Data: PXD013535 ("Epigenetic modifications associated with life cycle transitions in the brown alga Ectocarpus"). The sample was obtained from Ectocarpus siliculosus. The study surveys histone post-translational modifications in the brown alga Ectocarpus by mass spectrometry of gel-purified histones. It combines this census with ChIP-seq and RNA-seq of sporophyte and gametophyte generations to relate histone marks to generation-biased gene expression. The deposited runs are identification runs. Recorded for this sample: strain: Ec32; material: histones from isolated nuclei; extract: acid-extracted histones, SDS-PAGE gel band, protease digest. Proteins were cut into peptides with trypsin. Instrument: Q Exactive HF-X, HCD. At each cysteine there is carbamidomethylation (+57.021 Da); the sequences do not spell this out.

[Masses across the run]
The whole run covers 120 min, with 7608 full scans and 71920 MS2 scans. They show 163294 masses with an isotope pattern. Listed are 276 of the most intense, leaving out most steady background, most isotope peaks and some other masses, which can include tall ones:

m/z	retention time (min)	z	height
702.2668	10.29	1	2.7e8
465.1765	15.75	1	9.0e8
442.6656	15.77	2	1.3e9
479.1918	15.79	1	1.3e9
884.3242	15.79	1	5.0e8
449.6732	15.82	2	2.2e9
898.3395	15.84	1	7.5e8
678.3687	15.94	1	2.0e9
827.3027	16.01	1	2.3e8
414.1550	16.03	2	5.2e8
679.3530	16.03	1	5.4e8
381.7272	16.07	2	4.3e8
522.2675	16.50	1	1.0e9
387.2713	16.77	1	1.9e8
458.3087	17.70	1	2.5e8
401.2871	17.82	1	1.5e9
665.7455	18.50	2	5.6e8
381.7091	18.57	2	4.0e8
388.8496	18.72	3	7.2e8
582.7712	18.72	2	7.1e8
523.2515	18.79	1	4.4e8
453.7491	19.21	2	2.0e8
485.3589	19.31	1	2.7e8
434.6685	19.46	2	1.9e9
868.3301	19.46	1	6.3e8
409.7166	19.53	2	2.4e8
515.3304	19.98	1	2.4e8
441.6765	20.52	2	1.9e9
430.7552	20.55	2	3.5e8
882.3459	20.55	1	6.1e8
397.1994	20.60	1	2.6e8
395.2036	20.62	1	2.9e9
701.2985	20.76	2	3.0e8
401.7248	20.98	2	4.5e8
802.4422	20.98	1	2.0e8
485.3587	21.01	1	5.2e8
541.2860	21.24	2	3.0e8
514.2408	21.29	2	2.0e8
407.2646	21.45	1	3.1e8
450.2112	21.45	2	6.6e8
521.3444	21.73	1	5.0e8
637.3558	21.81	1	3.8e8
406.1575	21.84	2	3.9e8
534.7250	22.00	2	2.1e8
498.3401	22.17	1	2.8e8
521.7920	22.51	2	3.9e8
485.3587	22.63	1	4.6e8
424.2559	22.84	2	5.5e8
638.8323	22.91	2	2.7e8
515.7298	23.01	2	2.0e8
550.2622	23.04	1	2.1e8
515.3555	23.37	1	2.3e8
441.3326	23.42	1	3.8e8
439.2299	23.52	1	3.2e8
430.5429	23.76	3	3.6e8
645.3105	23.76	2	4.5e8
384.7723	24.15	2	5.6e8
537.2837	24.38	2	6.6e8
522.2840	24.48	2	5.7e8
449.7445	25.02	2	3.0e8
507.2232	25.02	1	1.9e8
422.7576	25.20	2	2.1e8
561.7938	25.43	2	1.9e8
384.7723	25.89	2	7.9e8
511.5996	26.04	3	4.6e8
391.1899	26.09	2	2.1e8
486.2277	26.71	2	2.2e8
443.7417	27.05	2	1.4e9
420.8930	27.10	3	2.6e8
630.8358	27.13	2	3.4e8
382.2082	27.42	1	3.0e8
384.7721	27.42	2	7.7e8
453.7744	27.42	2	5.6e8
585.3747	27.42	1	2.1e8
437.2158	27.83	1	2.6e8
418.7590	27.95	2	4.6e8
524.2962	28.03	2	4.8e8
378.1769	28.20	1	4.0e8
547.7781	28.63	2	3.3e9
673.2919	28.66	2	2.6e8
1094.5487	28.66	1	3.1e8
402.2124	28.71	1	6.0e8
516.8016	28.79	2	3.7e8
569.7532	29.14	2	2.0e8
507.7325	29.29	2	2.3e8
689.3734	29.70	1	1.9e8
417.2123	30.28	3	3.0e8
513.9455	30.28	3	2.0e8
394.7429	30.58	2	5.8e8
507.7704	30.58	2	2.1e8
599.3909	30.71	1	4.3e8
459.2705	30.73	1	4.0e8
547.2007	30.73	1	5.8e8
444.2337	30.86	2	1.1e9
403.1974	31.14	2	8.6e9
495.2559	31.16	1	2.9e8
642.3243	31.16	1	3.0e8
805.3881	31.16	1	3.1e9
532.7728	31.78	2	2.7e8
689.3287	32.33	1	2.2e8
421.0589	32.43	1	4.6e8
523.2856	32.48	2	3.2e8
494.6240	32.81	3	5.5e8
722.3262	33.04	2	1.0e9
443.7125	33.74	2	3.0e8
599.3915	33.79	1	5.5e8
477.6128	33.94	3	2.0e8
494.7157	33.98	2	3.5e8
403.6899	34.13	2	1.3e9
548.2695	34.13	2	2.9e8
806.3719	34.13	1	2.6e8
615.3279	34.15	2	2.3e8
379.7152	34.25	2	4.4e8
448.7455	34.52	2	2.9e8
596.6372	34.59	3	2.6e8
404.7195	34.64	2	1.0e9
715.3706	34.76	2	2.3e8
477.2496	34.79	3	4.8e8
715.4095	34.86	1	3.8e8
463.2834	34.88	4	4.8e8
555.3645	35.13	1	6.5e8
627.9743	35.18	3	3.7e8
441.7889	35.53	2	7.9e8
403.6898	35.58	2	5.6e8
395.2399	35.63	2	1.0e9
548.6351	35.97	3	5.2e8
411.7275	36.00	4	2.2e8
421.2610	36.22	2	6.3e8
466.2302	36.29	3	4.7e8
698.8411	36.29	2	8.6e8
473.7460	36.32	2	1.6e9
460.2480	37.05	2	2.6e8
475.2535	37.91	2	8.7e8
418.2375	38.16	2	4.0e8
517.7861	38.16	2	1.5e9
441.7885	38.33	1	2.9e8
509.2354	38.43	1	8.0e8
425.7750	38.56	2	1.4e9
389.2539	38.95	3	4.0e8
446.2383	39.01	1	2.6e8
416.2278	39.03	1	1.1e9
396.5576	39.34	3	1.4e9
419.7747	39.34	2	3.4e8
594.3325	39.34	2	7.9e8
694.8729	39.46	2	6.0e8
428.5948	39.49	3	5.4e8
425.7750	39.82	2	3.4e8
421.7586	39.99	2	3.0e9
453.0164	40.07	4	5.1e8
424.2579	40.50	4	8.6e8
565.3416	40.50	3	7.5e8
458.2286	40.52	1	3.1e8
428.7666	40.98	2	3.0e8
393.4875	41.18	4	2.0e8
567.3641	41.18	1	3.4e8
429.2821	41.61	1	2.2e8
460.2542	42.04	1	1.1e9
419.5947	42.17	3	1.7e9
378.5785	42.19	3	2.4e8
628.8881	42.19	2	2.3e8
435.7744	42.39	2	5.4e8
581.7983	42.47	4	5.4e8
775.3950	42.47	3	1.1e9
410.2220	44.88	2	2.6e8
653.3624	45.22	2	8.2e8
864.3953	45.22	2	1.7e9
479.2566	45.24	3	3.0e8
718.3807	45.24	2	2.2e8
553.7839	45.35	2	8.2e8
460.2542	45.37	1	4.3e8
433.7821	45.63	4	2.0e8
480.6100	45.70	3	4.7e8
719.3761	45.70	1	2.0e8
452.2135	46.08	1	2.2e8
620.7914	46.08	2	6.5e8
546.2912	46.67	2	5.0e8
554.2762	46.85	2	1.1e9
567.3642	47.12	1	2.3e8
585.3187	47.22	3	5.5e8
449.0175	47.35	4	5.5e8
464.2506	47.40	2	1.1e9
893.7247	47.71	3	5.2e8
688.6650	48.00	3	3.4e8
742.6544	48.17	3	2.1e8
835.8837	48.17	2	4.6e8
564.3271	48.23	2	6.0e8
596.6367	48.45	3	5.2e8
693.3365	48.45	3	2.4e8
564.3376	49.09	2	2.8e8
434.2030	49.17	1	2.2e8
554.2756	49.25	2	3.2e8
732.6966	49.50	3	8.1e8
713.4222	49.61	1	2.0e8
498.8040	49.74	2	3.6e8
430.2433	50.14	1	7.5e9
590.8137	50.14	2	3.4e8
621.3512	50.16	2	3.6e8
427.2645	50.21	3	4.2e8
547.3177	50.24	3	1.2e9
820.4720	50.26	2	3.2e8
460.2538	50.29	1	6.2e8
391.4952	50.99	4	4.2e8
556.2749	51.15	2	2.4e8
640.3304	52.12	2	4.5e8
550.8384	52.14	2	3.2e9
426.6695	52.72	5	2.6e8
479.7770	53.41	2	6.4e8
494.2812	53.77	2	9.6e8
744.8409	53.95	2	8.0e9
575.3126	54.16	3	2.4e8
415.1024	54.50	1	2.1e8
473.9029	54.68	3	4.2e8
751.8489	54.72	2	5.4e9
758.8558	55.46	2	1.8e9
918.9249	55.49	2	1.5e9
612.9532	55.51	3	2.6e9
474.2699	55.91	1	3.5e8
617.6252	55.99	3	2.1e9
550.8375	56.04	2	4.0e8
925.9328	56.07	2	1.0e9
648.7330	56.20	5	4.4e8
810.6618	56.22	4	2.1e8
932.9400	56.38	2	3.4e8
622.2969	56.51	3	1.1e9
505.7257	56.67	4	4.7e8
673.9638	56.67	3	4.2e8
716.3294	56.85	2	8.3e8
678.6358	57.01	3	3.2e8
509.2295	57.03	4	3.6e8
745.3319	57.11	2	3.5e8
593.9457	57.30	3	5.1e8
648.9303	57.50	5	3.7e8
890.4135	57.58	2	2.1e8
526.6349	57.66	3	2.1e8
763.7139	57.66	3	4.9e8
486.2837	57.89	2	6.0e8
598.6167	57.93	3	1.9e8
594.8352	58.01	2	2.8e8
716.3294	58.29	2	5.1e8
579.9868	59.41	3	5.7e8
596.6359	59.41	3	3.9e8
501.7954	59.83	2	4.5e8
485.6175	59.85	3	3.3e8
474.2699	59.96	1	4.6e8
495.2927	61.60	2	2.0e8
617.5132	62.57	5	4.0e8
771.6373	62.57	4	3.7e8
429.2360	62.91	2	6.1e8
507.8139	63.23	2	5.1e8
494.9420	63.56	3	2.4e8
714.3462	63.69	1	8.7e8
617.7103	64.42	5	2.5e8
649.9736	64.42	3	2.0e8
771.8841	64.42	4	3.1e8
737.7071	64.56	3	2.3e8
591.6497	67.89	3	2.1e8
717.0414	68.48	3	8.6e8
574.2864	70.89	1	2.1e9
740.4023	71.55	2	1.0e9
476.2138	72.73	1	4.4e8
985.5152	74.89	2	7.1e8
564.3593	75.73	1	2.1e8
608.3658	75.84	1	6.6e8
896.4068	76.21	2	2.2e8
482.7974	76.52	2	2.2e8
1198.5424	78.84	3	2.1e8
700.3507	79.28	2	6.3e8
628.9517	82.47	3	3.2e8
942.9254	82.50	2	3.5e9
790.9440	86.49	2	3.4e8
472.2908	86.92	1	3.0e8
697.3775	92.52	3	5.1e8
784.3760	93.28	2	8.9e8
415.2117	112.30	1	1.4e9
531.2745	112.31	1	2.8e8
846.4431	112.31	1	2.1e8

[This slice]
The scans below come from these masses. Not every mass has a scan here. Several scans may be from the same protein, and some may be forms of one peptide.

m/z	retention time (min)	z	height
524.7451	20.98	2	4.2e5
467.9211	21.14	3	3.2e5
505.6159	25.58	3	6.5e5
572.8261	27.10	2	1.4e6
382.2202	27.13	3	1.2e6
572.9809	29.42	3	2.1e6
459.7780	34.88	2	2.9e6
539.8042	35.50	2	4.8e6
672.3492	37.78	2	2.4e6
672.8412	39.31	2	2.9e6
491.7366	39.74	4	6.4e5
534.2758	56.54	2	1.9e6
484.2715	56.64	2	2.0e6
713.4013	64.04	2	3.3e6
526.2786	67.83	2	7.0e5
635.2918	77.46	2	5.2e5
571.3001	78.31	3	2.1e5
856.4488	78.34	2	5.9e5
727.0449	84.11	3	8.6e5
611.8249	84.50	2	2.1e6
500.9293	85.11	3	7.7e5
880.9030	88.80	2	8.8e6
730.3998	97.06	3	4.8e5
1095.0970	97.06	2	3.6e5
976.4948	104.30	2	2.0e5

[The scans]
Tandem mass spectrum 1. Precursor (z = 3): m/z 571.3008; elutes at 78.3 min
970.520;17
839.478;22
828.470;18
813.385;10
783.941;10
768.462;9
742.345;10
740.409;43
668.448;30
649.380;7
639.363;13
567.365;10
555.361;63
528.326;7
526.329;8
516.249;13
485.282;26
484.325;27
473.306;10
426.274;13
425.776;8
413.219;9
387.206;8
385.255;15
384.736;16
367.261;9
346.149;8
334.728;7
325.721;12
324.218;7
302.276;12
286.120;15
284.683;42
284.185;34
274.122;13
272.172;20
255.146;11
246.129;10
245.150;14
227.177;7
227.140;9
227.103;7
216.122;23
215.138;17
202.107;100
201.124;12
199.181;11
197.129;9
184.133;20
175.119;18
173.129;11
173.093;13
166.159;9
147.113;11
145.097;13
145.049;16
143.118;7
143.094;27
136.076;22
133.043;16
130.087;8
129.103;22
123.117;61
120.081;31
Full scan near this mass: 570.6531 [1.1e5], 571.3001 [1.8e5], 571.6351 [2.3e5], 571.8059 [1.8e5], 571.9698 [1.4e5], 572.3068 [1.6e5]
What each peak is: y1 +R (175.119), y2 +P (272.172), y3 +I (385.255), y4 +V (484.325), y5 +A (555.361), y6 +L (668.448), y6^2 (334.728), y7 +C (828.470), b2 +LC (274.122), b3 +L (387.206), b4 +E (516.249), b6 +PE (742.345), b7 +A (813.385), y2-NH3 (255.146), a2 (246.129), immonium C(cam) (133.043)
Best hit: LCLEPEAACLAVIPR - very high
Protein: Heat shock protein 70 (Hsp, D7FKB7)

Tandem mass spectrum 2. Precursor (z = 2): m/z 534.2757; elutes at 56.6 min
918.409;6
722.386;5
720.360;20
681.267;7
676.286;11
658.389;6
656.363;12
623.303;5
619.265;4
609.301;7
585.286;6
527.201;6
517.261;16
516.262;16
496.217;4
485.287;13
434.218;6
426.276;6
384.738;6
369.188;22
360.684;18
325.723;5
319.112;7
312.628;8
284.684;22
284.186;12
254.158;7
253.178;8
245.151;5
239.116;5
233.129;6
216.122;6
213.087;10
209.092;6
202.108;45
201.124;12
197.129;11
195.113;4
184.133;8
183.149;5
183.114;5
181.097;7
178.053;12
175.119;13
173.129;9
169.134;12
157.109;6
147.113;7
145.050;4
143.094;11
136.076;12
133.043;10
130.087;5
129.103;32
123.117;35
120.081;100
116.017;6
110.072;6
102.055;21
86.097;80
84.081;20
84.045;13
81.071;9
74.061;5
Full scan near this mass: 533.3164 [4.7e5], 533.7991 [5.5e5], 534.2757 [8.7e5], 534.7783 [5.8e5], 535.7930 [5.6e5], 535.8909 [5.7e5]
What each peak is: y1 +K (147.113), y5 (623.303), y6 +P (720.360), y6^2 (360.684), y7^2 +F (434.218), b2 +IS (201.124), y1-H2O (129.103), y1-NH3 (130.087), y6-CH4SO (656.363), b2-H2O (183.114), a2 (173.129), immonium T (74.061), immonium K-NH3 (84.081), immonium L/I (86.097), immonium F (120.081)
Best hit: ISFPLDM(ox)TK - very high
Protein: Heat shock protein 70 (Hsp, D7FKB7)

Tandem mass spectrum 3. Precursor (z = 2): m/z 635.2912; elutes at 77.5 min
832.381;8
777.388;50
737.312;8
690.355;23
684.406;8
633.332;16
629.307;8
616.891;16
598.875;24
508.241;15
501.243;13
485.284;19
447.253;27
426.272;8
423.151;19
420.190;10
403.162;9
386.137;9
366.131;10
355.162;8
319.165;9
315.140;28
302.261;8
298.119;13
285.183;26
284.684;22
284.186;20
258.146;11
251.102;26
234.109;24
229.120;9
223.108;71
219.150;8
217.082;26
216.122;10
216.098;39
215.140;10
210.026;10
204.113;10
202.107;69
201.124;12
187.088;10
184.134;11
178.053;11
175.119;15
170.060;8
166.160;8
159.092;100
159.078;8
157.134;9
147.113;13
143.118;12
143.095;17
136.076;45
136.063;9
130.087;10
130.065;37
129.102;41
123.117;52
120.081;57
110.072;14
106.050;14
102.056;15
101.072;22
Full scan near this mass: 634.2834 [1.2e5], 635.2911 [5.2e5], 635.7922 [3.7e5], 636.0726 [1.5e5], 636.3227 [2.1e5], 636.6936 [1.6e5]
What each peak is: y1 +S (106.050), y2 +Q (234.109), y3 +W (420.190), b2 +SY (251.102), b3 +D (366.131), b4 +G (423.151), b8 (737.312), y2-H2O (216.098), y2-NH3 (217.082), y3-NH3 (403.162), y6-H2O (629.307), b9-H2O (832.381), a2 (223.108), int GIS (258.146), immonium Q (101.072), immonium Y (136.076), immonium W (159.092)
Best hit: SYDGISGGLWQS - very high
Protein: Heat shock protein 70 (Hsp, D7FKB7)

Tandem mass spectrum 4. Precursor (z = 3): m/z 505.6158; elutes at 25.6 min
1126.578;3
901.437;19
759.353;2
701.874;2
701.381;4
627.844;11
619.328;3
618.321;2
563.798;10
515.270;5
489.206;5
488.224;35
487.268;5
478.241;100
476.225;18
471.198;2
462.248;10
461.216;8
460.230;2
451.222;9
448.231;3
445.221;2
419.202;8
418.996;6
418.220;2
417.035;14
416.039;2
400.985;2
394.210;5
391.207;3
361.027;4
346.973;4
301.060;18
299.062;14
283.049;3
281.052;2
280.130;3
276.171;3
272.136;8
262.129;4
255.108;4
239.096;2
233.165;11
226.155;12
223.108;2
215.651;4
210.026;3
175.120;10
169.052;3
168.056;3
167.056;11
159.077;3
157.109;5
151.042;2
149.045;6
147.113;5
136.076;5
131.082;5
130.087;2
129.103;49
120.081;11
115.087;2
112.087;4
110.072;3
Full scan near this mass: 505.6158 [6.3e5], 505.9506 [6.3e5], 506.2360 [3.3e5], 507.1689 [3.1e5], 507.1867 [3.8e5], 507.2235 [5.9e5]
What each peak is: y1 +R (175.120), y5 (618.321), y8 +PGE (901.437), y8^2 (451.222), y9^2 +K (515.270), y10 +P (1126.578), y10^2 (563.798), y11^2 +K (627.844), y12^2 +F (701.381), y1-H2O (157.109), y11-NH3^2 (619.328), a2 (233.165), immonium R-NH3 (112.087), immonium F (120.081)
Best hit: LFKPKPGENTVER - very high
Protein: Heat shock protein 70 (Hsp, D7FKB7)

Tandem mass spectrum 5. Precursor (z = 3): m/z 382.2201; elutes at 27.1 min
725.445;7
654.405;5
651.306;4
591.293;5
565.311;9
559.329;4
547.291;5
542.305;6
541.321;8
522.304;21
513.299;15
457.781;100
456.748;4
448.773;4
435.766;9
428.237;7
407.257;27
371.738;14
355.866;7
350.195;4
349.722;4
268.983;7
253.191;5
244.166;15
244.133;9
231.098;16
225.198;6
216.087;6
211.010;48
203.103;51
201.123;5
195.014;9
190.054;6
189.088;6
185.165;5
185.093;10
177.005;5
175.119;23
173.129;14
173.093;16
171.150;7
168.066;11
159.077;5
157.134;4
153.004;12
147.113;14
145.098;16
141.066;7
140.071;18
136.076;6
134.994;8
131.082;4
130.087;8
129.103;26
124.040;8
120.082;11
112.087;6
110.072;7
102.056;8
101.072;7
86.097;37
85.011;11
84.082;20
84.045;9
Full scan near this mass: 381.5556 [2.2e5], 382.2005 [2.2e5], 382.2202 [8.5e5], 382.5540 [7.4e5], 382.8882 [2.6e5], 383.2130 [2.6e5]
What each peak is: y1 +R (175.119), y6^2 (371.738), y7^2 +A (407.257), y8^2 +T (457.781), y9^2 +E (522.304), b2 +TE (231.098), y3-NH3 (428.237), y4-NH3 (541.321), y5-NH3 (654.405), y6-NH3 (725.445), y8-H2O^2 (448.773), y9-H2O^2 (513.299), a2 (203.103), int TA-CO (145.098), int TA (173.093), immonium E-H2O (84.045), immonium L/I (86.097), immonium E (102.056), immonium R-NH3 (112.087)
Best hit: TETAALINRR - very high
Protein: Heat shock protein 70 (Hsp, D7FKB7)

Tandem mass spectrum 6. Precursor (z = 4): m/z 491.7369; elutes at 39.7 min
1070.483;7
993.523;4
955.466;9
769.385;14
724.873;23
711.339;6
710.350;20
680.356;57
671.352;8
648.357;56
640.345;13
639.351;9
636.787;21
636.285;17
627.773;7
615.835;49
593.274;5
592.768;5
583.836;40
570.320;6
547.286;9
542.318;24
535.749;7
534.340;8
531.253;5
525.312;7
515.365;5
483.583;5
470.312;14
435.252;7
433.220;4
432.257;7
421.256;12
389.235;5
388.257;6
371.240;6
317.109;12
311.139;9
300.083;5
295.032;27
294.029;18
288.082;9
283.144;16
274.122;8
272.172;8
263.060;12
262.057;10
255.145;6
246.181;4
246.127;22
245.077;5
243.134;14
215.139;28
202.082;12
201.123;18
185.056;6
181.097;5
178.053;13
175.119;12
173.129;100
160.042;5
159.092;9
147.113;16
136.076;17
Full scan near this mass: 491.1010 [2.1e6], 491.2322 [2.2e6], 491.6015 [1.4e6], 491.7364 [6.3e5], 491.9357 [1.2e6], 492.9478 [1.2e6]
What each peak is: y1 +R (175.119), y3 +FV (421.256), y4 +I (534.340), y6^2 +DK (389.235), y12^2 (724.873), y12^3 (483.583)
Best hit: VGDDEPDDKTDDKIFVR - high
Protein: Heat shock protein 70 (Hsp, D7FKB7)

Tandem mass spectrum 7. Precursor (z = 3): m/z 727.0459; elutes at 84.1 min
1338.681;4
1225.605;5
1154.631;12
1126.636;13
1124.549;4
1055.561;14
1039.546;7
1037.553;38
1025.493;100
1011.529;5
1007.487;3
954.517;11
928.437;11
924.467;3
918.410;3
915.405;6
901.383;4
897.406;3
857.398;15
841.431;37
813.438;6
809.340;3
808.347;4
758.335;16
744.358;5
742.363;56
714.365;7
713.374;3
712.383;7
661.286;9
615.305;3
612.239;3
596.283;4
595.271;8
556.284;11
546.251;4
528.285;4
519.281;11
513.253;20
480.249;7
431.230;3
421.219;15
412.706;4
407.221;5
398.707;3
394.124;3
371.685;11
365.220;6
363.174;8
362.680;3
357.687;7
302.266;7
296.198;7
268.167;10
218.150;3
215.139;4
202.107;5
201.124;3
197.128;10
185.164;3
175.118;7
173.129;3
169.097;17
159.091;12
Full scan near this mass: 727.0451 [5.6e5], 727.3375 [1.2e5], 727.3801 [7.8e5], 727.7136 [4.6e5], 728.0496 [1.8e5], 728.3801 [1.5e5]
What each peak is: y2 +AK (218.150), y3 +F (365.220), y4 +D (480.249), y5 +D (595.271), y6 +Y (758.335), y7 +V (857.398), y8 +A (928.437), y9 +P (1025.493), y9^2 (513.253), y10 +V (1124.549), y11 +T (1225.605), y12 +L (1338.681), b5 (556.284), b6 +W (742.363), b6^2 (371.685), b7 +V (841.431), b7^2 (421.219), b8 +L (954.517), b9 +T (1055.561), b9^2 (528.285), b10 +V (1154.631), y2-NH3 (201.124), y9-H2O (1007.487), b6-H2O^2 (362.680), b6-NH3^2 (363.174), b7-NH3^2 (412.706), b9-H2O (1037.553), b9-H2O^2 (519.281), a6 (714.365), a7 (813.438), a10 (1126.636), int PA (169.097), int VP (197.128), int LT (215.139), int VPA (268.167), int YDD (394.124), int PAVY (431.230), int PAVYDD (661.286), immonium W (159.091)
Best hit: ARDVNWVLTVPAVYDDFAK - very high
Protein: Heat shock protein 70 (Hsp, D7FKB7)

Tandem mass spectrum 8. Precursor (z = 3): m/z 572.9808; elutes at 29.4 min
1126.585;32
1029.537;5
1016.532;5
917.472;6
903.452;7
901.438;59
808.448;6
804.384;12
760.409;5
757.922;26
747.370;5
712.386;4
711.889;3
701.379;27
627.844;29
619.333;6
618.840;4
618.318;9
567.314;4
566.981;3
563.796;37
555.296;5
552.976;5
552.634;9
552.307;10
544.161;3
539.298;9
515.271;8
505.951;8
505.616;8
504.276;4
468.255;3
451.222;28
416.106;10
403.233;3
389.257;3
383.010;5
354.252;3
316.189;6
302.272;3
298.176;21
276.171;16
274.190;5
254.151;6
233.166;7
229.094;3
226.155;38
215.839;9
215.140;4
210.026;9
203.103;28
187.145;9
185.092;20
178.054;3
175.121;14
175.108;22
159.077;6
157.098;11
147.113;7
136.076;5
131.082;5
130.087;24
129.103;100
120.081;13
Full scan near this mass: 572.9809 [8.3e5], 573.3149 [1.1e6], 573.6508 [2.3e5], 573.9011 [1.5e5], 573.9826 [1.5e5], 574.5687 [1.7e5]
Against scan 4, this peptide measures about 202.10 Da heavier. The peaks in common include scan 4's y5, y8, y8^2, y9^2, y10, y10^2, y11^2 and y12^2.
What each peak is: y1 +R (175.121), y3 +VE (403.233), y4 +T (504.276), y5 +N (618.318), y6 +E (747.370), y7 +G (804.384), y8 +P (901.438), y8^2 (451.222), y9 +K (1029.537), y9^2 (515.271), y10 +P (1126.585), y10^2 (563.796), y11^2 +K (627.844), y12^2 +F (701.379), y13^2 +L (757.922), y13^3 (505.616), y14^2 +T (808.448), y14^3 (539.298), b2 +TT (203.103), b3 +L (316.189), y11-H2O^2 (618.840), y11-NH3^2 (619.333), b2-H2O (185.092), b3-H2O (298.176), a2 (175.108), precursor-H2O^3 (566.981), precursor-NH3^3 (567.314), int TL-CO (187.145), int TL (215.140), int KP (226.155), int FK (276.171), int KPK (354.252), int LFK (389.257), immonium F (120.081), y13^3 iso1 (505.951)
Best hit: TTLFKPKPGENTVER - very high
Protein: Heat shock protein 70 (Hsp, D7FKB7)

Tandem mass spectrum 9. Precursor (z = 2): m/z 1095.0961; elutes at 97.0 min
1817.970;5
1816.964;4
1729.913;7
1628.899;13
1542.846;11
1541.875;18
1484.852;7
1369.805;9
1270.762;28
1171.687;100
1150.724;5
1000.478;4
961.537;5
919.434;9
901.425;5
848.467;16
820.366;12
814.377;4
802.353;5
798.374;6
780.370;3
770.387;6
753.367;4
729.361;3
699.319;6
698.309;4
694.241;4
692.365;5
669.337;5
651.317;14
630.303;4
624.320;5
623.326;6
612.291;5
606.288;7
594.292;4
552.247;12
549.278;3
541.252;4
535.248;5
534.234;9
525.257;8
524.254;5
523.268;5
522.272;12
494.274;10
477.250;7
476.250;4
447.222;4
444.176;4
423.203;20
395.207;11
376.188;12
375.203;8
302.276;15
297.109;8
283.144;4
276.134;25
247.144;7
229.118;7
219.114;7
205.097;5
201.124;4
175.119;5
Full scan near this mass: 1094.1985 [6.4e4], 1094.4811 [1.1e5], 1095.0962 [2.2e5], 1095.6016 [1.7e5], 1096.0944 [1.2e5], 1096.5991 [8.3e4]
What each peak is: y1 +R (175.119), y6 (692.365), y8 +GV (848.467), y9 +L (961.537), y11 +PL (1171.687), y12 +V (1270.762), y13 +V (1369.805), y14 +D (1484.852), y15 +G (1541.875), y16 +S (1628.899), y18 +ST (1816.964), b2 +VT (201.124), b9 (820.366), b10 +V (919.434), b18 (1729.913), b7-H2O (630.303), b9-H2O (802.353), b10-H2O (901.425), b11-H2O (1000.478), y18 iso1 (1817.970)
Best hit: VTATSTSGDVVPLLGVMTATLR - very high
Protein: Heat shock protein 70 (Hsp, D7FKB7)

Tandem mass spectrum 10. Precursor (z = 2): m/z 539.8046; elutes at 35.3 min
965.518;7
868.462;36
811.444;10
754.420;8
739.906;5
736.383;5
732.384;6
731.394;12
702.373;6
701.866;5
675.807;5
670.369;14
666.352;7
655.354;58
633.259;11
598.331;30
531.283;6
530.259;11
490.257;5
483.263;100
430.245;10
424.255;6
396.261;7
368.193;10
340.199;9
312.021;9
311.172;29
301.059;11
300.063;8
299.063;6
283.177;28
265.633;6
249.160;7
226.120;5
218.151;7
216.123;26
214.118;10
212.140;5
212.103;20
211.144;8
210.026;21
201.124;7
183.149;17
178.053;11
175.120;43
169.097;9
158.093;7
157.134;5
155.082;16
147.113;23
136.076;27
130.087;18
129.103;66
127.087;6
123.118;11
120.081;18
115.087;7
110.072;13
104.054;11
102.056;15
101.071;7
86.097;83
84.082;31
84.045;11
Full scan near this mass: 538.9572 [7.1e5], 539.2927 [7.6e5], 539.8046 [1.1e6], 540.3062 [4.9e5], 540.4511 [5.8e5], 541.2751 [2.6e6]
What each peak is: y1 +R (175.120), y4 +PSA (430.245), y6 +PA (598.331), y7 +G (655.354), y8 +V (754.420), y9 +G (811.444), y10 +G (868.462), y11 +P (965.518), y11^2 (483.263), b2 +IP (211.144), b5 +GGV (424.255), y1-NH3 (158.093), a2 (183.149), a5 (396.261), int PG-CO (127.087), int PG (155.082), int PA (169.097), int PGG (212.103), int GGV (214.118), int GPA (226.120), int PGGV (311.172), int PGGVG (368.193), immonium L/I (86.097)
Best hit: IPGGVGPAPSAR - very high
Protein: Heat shock protein 70 (Hsp, D7FKB7)

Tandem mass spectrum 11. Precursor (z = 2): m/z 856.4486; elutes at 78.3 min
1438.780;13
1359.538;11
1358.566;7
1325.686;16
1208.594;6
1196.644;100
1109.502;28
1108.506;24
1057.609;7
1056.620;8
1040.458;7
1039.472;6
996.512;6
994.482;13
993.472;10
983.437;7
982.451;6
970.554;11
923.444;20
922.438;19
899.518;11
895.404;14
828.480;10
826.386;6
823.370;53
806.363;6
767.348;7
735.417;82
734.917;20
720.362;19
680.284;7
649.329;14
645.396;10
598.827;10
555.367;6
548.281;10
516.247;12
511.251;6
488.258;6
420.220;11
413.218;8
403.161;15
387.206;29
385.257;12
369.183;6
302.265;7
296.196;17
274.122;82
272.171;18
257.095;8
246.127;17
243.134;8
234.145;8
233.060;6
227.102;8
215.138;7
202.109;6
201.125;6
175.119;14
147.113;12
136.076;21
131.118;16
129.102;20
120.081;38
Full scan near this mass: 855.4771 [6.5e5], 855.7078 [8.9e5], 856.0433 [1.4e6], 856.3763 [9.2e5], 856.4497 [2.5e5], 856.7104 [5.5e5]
Same neutral mass as scan 1, in a different charge state and at about the same time. Shared peaks include scan 1's b2, b3, b4, y1, y2, y3, y5 and y7.
What each peak is: y1 +R (175.119), y2 +P (272.171), y3 +I (385.257), y5 +AV (555.367), y7 +CL (828.480), y8 +A (899.518), y9 +A (970.554), y11 +PE (1196.644), y11^2 (598.827), y12 +E (1325.686), y13 +L (1438.780), b2 +LC (274.122), b3 +L (387.206), b4 +E (516.247), a2 (246.127)
Best hit: LCLEPEAACLAVIPR - very high
Protein: Heat shock protein 70 (Hsp, D7FKB7)

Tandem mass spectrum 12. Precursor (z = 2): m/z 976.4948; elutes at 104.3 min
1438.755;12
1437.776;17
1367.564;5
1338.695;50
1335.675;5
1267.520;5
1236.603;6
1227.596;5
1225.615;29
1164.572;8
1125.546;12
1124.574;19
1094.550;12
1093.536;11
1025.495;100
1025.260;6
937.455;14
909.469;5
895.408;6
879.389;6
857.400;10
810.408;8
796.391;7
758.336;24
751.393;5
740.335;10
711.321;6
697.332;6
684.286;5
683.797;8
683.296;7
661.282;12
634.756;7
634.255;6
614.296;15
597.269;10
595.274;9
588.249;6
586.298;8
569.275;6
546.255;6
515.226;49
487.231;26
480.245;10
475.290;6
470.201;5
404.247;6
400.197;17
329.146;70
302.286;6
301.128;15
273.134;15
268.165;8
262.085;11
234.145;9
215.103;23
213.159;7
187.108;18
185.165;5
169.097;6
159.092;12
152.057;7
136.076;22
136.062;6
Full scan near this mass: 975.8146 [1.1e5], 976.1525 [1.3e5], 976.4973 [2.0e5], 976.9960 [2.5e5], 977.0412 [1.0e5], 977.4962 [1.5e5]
Relative to scan 7, the neutral mass is about 227.14 Da lighter. The peaks in common include that scan's y4, y5, y6, y7, y9, y10, y11 and y12. Shifted by that mass: scan 7's b5 to 329.146 (b3 here), b6 to 515.226 (b4 here), b7 to 614.296 (b5 here).
What each peak is: y4 (480.245), y5 +D (595.274), y6 +Y (758.336), y7 +V (857.400), y9 +PA (1025.495), y10 +V (1124.574), y11 +T (1225.615), y12 +L (1338.695), y13 +V (1437.776), b2 +DV (215.103), b3 +N (329.146), b4 +W (515.226), b5 +V (614.296), y6-H2O (740.335), b5-NH3 (597.269), b7-H2O (810.408), a2 (187.108), a4 (487.231), a5 (586.298), int PA (169.097), int VL-CO (185.165), int VL (213.159), int VPA (268.165), int NW-CO (273.134), int NW (301.128), int VNW (400.197), int PAVYD (546.255), int PAVYDD (661.282), immonium Y (136.076), immonium W (159.092)
Best hit: DVNWVLTVPAVYDDFAK - very high
Protein: Heat shock protein 70 (Hsp, D7FKB7)

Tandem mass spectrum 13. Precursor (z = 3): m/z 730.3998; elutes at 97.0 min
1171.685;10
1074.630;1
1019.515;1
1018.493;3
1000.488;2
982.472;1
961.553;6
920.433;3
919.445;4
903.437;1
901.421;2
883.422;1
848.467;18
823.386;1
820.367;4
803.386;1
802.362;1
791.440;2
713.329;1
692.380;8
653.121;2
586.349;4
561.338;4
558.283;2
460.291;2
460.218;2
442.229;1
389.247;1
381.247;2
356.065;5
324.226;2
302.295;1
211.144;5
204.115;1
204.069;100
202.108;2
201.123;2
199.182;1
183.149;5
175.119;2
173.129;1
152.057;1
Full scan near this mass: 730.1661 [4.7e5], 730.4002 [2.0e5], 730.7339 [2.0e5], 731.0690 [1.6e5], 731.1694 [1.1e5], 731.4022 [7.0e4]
Same neutral mass as scan 9, at another charge and at about the same time. Recurring here: that scan's b2, b9, b10, y1, y6, y8, y9 and y11.
What each peak is: y1 +R (175.119), y3 +TL (389.247), y4 +A (460.291), y5 +T (561.338), y6 +M (692.380), y7 +V (791.440), y8 +G (848.467), y9 +L (961.553), y10 +L (1074.630), y11 +P (1171.685), y11^2 (586.349), b2 +VT (201.123), b9 (820.367), b10 +V (919.445), b11 +V (1018.493), b5-H2O (442.229), b9-H2O (802.362), b10-H2O (901.421), b11-H2O (1000.488), a2 (173.129), int PLL (324.226), int PLLG (381.247)
Best hit: VTATSTSGDVVPLLGVMTATLR - very high
Protein: Heat shock protein 70 (Hsp, D7FKB7)

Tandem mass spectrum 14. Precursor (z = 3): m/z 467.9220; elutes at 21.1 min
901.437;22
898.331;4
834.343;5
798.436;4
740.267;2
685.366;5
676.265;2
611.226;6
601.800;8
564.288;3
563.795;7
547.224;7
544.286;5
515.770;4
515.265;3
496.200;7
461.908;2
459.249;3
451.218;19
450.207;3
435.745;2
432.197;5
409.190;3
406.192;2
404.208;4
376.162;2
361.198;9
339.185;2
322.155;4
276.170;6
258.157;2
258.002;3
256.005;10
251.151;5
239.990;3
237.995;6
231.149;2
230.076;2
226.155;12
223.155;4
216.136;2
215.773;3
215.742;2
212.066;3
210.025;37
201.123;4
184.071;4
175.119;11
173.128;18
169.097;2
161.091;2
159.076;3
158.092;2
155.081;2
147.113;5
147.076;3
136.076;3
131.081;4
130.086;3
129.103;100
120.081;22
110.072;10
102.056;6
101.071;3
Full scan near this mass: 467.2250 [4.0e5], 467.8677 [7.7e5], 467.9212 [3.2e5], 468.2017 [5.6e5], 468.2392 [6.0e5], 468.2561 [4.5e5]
Compared with scan 4, this peptide measures about 113.08 Da lighter. Recurring here: scan 4's y1, y8, y8^2, y9^2 and y10^2.
What each peak is: y1 +R (175.119), y8 (901.437), y8^2 (451.218), y9^2 +K (515.265), y10^2 +P (563.795), b2 +FK (276.170), y1-NH3 (158.092), b2-H2O (258.157), immonium E (102.056), immonium F (120.081), y9^2 iso1 (515.770)
Best hit: FKPKPGENTVER - low
Protein: Heat shock protein 70 (Hsp, D7FKB7), if the peptide is right

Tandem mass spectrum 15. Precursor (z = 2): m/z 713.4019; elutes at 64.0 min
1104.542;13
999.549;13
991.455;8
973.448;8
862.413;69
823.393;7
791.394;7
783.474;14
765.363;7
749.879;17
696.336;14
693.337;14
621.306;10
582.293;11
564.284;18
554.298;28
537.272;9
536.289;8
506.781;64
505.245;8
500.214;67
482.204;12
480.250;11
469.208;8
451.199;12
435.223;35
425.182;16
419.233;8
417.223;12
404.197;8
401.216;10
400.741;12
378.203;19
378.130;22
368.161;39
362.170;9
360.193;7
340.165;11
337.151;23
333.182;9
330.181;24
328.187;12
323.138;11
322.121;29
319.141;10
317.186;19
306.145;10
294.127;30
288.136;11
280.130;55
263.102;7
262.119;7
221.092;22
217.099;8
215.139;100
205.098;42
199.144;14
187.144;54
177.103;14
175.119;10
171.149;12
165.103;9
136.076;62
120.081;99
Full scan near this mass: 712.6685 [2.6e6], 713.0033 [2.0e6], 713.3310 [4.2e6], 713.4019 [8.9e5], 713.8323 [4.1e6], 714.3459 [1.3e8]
What each peak is: y1 +R (175.119), y7 (783.474), y9 +SE (999.549), b2 +VV (199.144), b3 +E (328.187), a2 (171.149)
Best hit: VVEVSEPDIAIVR - high
Protein: Heat shock protein 70 (Hsp, D7FKB7)

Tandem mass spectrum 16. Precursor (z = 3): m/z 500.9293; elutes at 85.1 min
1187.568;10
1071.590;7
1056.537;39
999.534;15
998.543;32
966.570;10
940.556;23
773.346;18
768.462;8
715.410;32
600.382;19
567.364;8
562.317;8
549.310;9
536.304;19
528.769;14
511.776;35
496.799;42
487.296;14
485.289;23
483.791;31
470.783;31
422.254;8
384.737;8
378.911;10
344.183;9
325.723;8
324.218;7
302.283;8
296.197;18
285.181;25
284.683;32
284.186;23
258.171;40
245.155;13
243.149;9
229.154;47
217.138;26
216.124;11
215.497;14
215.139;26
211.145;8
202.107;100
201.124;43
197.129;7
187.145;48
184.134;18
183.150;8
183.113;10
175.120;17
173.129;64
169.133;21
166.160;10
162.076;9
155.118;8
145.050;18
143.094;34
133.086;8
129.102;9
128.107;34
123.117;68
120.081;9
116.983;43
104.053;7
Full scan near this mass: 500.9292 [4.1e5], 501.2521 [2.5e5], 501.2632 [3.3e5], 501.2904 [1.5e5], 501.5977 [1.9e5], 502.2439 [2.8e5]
What each peak is: none
Best hit: no reliable match

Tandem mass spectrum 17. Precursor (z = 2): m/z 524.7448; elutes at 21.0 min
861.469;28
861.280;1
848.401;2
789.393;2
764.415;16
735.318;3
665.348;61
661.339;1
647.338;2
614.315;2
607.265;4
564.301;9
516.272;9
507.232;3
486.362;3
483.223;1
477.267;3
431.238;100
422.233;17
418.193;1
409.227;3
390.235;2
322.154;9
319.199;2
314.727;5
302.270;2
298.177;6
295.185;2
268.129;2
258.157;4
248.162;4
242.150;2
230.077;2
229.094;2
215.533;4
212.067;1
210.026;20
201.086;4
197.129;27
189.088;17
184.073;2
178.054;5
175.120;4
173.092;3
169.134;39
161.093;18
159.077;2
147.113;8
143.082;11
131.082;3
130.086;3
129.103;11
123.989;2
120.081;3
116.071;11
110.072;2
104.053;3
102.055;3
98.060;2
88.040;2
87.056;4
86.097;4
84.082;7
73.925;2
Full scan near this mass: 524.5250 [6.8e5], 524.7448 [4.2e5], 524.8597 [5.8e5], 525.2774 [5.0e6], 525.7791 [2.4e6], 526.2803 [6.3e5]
What each peak is: y1 +R (175.120), y5 (607.265), y6 +Q (735.318), y7 +L (848.401), b2 +AE (201.086), a2 (173.092), immonium L/I (86.097), immonium N (87.056), immonium E (102.055)
Best hit: AELQNASCR - very low
Protein: Heat shock protein 70 (Hsp, D7FKB7), if the peptide is right

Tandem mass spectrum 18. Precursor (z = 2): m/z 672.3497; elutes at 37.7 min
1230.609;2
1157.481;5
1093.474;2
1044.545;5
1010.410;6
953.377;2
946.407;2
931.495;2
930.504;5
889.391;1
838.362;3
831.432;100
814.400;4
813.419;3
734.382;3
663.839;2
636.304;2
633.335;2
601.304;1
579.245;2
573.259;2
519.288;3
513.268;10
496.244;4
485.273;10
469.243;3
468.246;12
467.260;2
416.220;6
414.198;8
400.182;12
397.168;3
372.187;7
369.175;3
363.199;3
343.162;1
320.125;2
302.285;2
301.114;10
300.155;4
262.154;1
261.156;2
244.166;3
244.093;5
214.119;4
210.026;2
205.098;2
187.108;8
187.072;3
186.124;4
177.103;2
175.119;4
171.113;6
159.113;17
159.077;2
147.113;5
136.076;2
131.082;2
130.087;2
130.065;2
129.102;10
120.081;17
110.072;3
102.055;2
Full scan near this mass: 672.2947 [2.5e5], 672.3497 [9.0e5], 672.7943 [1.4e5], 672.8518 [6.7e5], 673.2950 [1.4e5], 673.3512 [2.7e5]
What each peak is: y1 +R (175.119), y2 +S (262.154), y3 +T (363.199), y5 +GV (519.288), y6 +N (633.335), y7 +T (734.382), y8 +P (831.432), y8^2 (416.220), y9 +V (930.504), y10 +N (1044.545), y12 +GE (1230.609), b2 +IG (171.113), b3 +E (300.155), b4 +N (414.198), b5 +V (513.268), y8-H2O (813.419), y8-NH3 (814.400), b4-NH3 (397.168), b5-NH3 (496.244), a5 (485.273), precursor-NH3^2 (663.839), int GE-CO (159.077), int NV-CO (186.124), int GE (187.072), int NV (214.119), int EN (244.093), int GEN (301.114), int ENV (343.162), int TNGV (372.187), int GENV (400.182), int PTNGV (469.243), immonium E (102.055)
Best hit: IGENVPTNGVTSR - very high
Protein: Heat shock protein 70 (Hsp, D7FKB7)

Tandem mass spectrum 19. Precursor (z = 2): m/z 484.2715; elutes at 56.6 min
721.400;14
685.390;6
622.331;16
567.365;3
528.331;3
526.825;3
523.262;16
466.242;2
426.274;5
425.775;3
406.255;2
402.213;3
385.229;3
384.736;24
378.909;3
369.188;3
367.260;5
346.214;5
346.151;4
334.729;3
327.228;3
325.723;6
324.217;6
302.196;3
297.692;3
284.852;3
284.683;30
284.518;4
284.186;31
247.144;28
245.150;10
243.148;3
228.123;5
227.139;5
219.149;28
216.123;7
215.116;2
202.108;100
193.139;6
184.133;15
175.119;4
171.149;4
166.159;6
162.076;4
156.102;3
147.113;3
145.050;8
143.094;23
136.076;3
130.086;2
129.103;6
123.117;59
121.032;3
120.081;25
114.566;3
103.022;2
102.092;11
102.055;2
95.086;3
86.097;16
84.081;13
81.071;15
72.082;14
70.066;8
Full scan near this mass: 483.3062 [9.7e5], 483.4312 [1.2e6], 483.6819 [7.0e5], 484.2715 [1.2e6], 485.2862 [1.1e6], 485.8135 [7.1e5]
What each peak is: y1 +R (175.119), y4 +GFS (466.242), y5 +G (523.262), y6 +V (622.331), y7 +V (721.400), b2 +VF (247.144), b3 +V (346.214), a2 (219.149), immonium V (72.082), immonium F (120.081)
Best hit: VFVVGGFSR - very high
Protein: Heat shock protein 70 (Hsp, D7FKB7)

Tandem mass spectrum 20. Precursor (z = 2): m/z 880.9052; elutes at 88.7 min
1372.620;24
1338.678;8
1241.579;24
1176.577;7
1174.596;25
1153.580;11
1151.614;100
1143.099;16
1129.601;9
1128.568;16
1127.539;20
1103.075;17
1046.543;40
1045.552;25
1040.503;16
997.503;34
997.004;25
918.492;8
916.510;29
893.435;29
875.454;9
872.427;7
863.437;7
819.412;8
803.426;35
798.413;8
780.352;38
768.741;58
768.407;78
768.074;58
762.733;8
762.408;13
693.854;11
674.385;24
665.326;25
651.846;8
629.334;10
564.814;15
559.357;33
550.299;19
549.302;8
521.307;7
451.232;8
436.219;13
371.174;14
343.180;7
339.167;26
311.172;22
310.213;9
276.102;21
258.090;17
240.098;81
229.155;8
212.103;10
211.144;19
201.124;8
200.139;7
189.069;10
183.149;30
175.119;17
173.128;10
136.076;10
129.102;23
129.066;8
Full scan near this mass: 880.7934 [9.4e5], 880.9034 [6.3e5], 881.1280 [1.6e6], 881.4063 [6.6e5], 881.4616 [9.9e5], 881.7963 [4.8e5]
What each peak is: y1 +R (175.119), y4 +LR(me)T (559.357), y5 +D (674.385), y6 +E (803.426), y7 +L (916.510)
Best hit: QMMDSHDLEDLR(me)TR - low
Protein: Heat shock protein 70 (Hsp, D7FKB7), if the peptide is right

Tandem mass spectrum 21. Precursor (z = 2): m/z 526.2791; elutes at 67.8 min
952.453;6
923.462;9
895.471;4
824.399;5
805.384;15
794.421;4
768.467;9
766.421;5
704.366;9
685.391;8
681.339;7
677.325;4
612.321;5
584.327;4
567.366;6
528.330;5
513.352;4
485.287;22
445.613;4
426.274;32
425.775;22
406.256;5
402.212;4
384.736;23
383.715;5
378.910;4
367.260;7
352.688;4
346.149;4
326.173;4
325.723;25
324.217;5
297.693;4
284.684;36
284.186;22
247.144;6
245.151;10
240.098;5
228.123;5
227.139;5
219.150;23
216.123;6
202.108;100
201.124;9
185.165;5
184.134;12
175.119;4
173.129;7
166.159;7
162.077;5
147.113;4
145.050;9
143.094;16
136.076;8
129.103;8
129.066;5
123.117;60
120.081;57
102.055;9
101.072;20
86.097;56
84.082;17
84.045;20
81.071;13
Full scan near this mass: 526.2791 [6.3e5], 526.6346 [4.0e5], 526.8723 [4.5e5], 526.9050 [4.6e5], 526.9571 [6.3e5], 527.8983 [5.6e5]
Compared with scan 2, this peptide measures about 15.99 Da lighter. Recurring here: scan 2's b2 and y1. Moved by the same mass, divided by the ion's charge: scan 2's y6 to 704.366, y6^2 to 352.688.
What each peak is: y1 +K (147.113), y6 (704.366), y6^2 (352.688), b2 +IS (201.124), y1-H2O (129.103), a2 (173.129), immonium K-NH3 (84.082), immonium L/I (86.097), immonium F (120.081)
Best hit: ISFPLDMTK - high
Protein: Heat shock protein 70 (Hsp, D7FKB7)

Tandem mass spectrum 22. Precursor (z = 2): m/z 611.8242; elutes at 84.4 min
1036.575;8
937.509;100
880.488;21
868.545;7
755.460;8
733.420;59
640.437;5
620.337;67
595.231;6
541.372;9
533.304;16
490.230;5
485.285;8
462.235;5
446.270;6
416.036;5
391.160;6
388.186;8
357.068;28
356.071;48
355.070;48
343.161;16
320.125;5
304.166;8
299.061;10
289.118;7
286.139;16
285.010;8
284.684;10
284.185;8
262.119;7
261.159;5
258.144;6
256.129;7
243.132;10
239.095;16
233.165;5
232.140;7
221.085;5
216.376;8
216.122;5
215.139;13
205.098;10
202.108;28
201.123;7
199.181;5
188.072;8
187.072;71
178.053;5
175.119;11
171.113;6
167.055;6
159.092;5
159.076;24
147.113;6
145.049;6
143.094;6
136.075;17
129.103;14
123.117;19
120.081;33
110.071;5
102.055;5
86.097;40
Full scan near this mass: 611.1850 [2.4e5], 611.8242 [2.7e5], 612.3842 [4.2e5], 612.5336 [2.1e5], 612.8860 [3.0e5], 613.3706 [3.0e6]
What each peak is: y1 +R (175.119), y2 +G (232.140), y4 +LT (446.270), y5 +S (533.304), y6 +S (620.337), y7 +L (733.420), y8 +F (880.488), y9 +G (937.509), y10 +V (1036.575), b2 +DA (187.072), b3 +V (286.139), b4 +G (343.161), b5 +F (490.230), a2 (159.076), a3 (258.144), a5 (462.235), int AV (171.113), int LS (201.123), int GF (205.098), int LT (215.139), int FL-CO (233.165), int FL (261.159), int VGF (304.166), immonium L/I (86.097), immonium F (120.081)
Best hit: DAVGFLSSLTGR - very high
Protein: Heat shock protein 70 (Hsp, D7FKB7)

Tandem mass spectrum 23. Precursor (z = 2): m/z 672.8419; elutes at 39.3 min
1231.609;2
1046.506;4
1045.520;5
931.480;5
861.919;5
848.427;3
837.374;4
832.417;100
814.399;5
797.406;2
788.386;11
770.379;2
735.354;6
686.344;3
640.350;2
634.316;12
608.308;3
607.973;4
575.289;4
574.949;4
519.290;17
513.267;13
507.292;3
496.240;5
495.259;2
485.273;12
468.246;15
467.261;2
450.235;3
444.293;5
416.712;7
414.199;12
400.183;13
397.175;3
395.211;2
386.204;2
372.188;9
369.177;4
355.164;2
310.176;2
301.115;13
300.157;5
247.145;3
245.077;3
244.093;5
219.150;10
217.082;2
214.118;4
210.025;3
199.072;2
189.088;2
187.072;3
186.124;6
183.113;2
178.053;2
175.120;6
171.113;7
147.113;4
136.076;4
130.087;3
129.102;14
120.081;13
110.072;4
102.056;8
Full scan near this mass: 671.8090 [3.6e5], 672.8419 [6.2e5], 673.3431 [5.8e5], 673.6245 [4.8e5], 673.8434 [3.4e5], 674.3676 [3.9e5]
Compared with scan 18, the neutral mass is about 0.98 Da heavier. Shared peaks include that scan's b2, b3, b4, b5, y1 and y5. Moved by the same mass, divided by the ion's charge: scan 18's y6 to 634.316, y8 to 832.417, y8^2 to 416.712, y9 to 931.480, y10 to 1045.520.
What each peak is: y1 +R (175.120), y5 (519.290), y6 +N(deam) (634.316), y8 +PT (832.417), y8^2 (416.712), y9 +V (931.480), y10 +N (1045.520), b2 +IG (171.113), b3 +E (300.157), b4 +N (414.199), b5 +V (513.267), y8-H2O (814.399), b4-NH3 (397.175), b5-H2O (495.259), b5-NH3 (496.240), a4 (386.204), a5 (485.273), int NV-CO (186.124), int GE (187.072), int TS (189.088), int TN(deam)-H2O (199.072), int NV (214.118), int TN(deam) (217.082), int EN (244.093), int GEN (301.115), int GENV (400.183), immonium E (102.056)
Best hit: IGENVPTN(deam)GVTSR - very high
Protein: Heat shock protein 70 (Hsp, D7FKB7)

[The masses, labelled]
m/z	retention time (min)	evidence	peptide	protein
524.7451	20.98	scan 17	AELQNASCR (only a guess)	Hsp, if the peptide is right
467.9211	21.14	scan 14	FKPKPGENTVER (uncertain)	Hsp, if the peptide is right
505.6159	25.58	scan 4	LFKPKPGENTVER	Hsp
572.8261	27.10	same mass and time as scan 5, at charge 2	TETAALINRR	Hsp
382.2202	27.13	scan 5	TETAALINRR	Hsp
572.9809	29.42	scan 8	TTLFKPKPGENTVER	Hsp
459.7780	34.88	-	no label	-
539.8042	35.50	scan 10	IPGGVGPAPSAR	Hsp
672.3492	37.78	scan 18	IGENVPTNGVTSR	Hsp
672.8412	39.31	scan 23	IGENVPTN(deam)GVTSR	Hsp
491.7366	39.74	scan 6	VGDDEPDDKTDDKIFVR	Hsp
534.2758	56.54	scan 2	ISFPLDM(ox)TK	Hsp
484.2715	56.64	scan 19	VFVVGGFSR	Hsp
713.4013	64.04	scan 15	VVEVSEPDIAIVR	Hsp
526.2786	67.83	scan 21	ISFPLDMTK	Hsp
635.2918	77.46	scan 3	SYDGISGGLWQS	Hsp
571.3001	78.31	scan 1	LCLEPEAACLAVIPR	Hsp
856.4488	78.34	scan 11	LCLEPEAACLAVIPR	Hsp
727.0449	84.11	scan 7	ARDVNWVLTVPAVYDDFAK	Hsp
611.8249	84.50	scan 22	DAVGFLSSLTGR	Hsp
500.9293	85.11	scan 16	no label	-
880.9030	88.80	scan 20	QMMDSHDLEDLR(me)TR (only a guess)	Hsp, if the peptide is right
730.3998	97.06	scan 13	VTATSTSGDVVPLLGVMTATLR	Hsp
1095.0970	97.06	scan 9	VTATSTSGDVVPLLGVMTATLR	Hsp
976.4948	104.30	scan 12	DVNWVLTVPAVYDDFAK	Hsp

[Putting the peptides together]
- Scans 1, 2, 3, 4, 5, 6, 7, 8, 9, 10, 11, 12, 13, 15, 18, 19, 21, 22 and 23: 15 peptides of Heat shock protein 70 (Hsp, D7FKB7). These scans cover residues 113-141, 144-153, 193-229, 234-245, 249-267, 290-304, 487-495, 514-526, 592-604, 643-651 and 696-707 of its 707 residues. Scans 14, 17 and 20 may belong here too.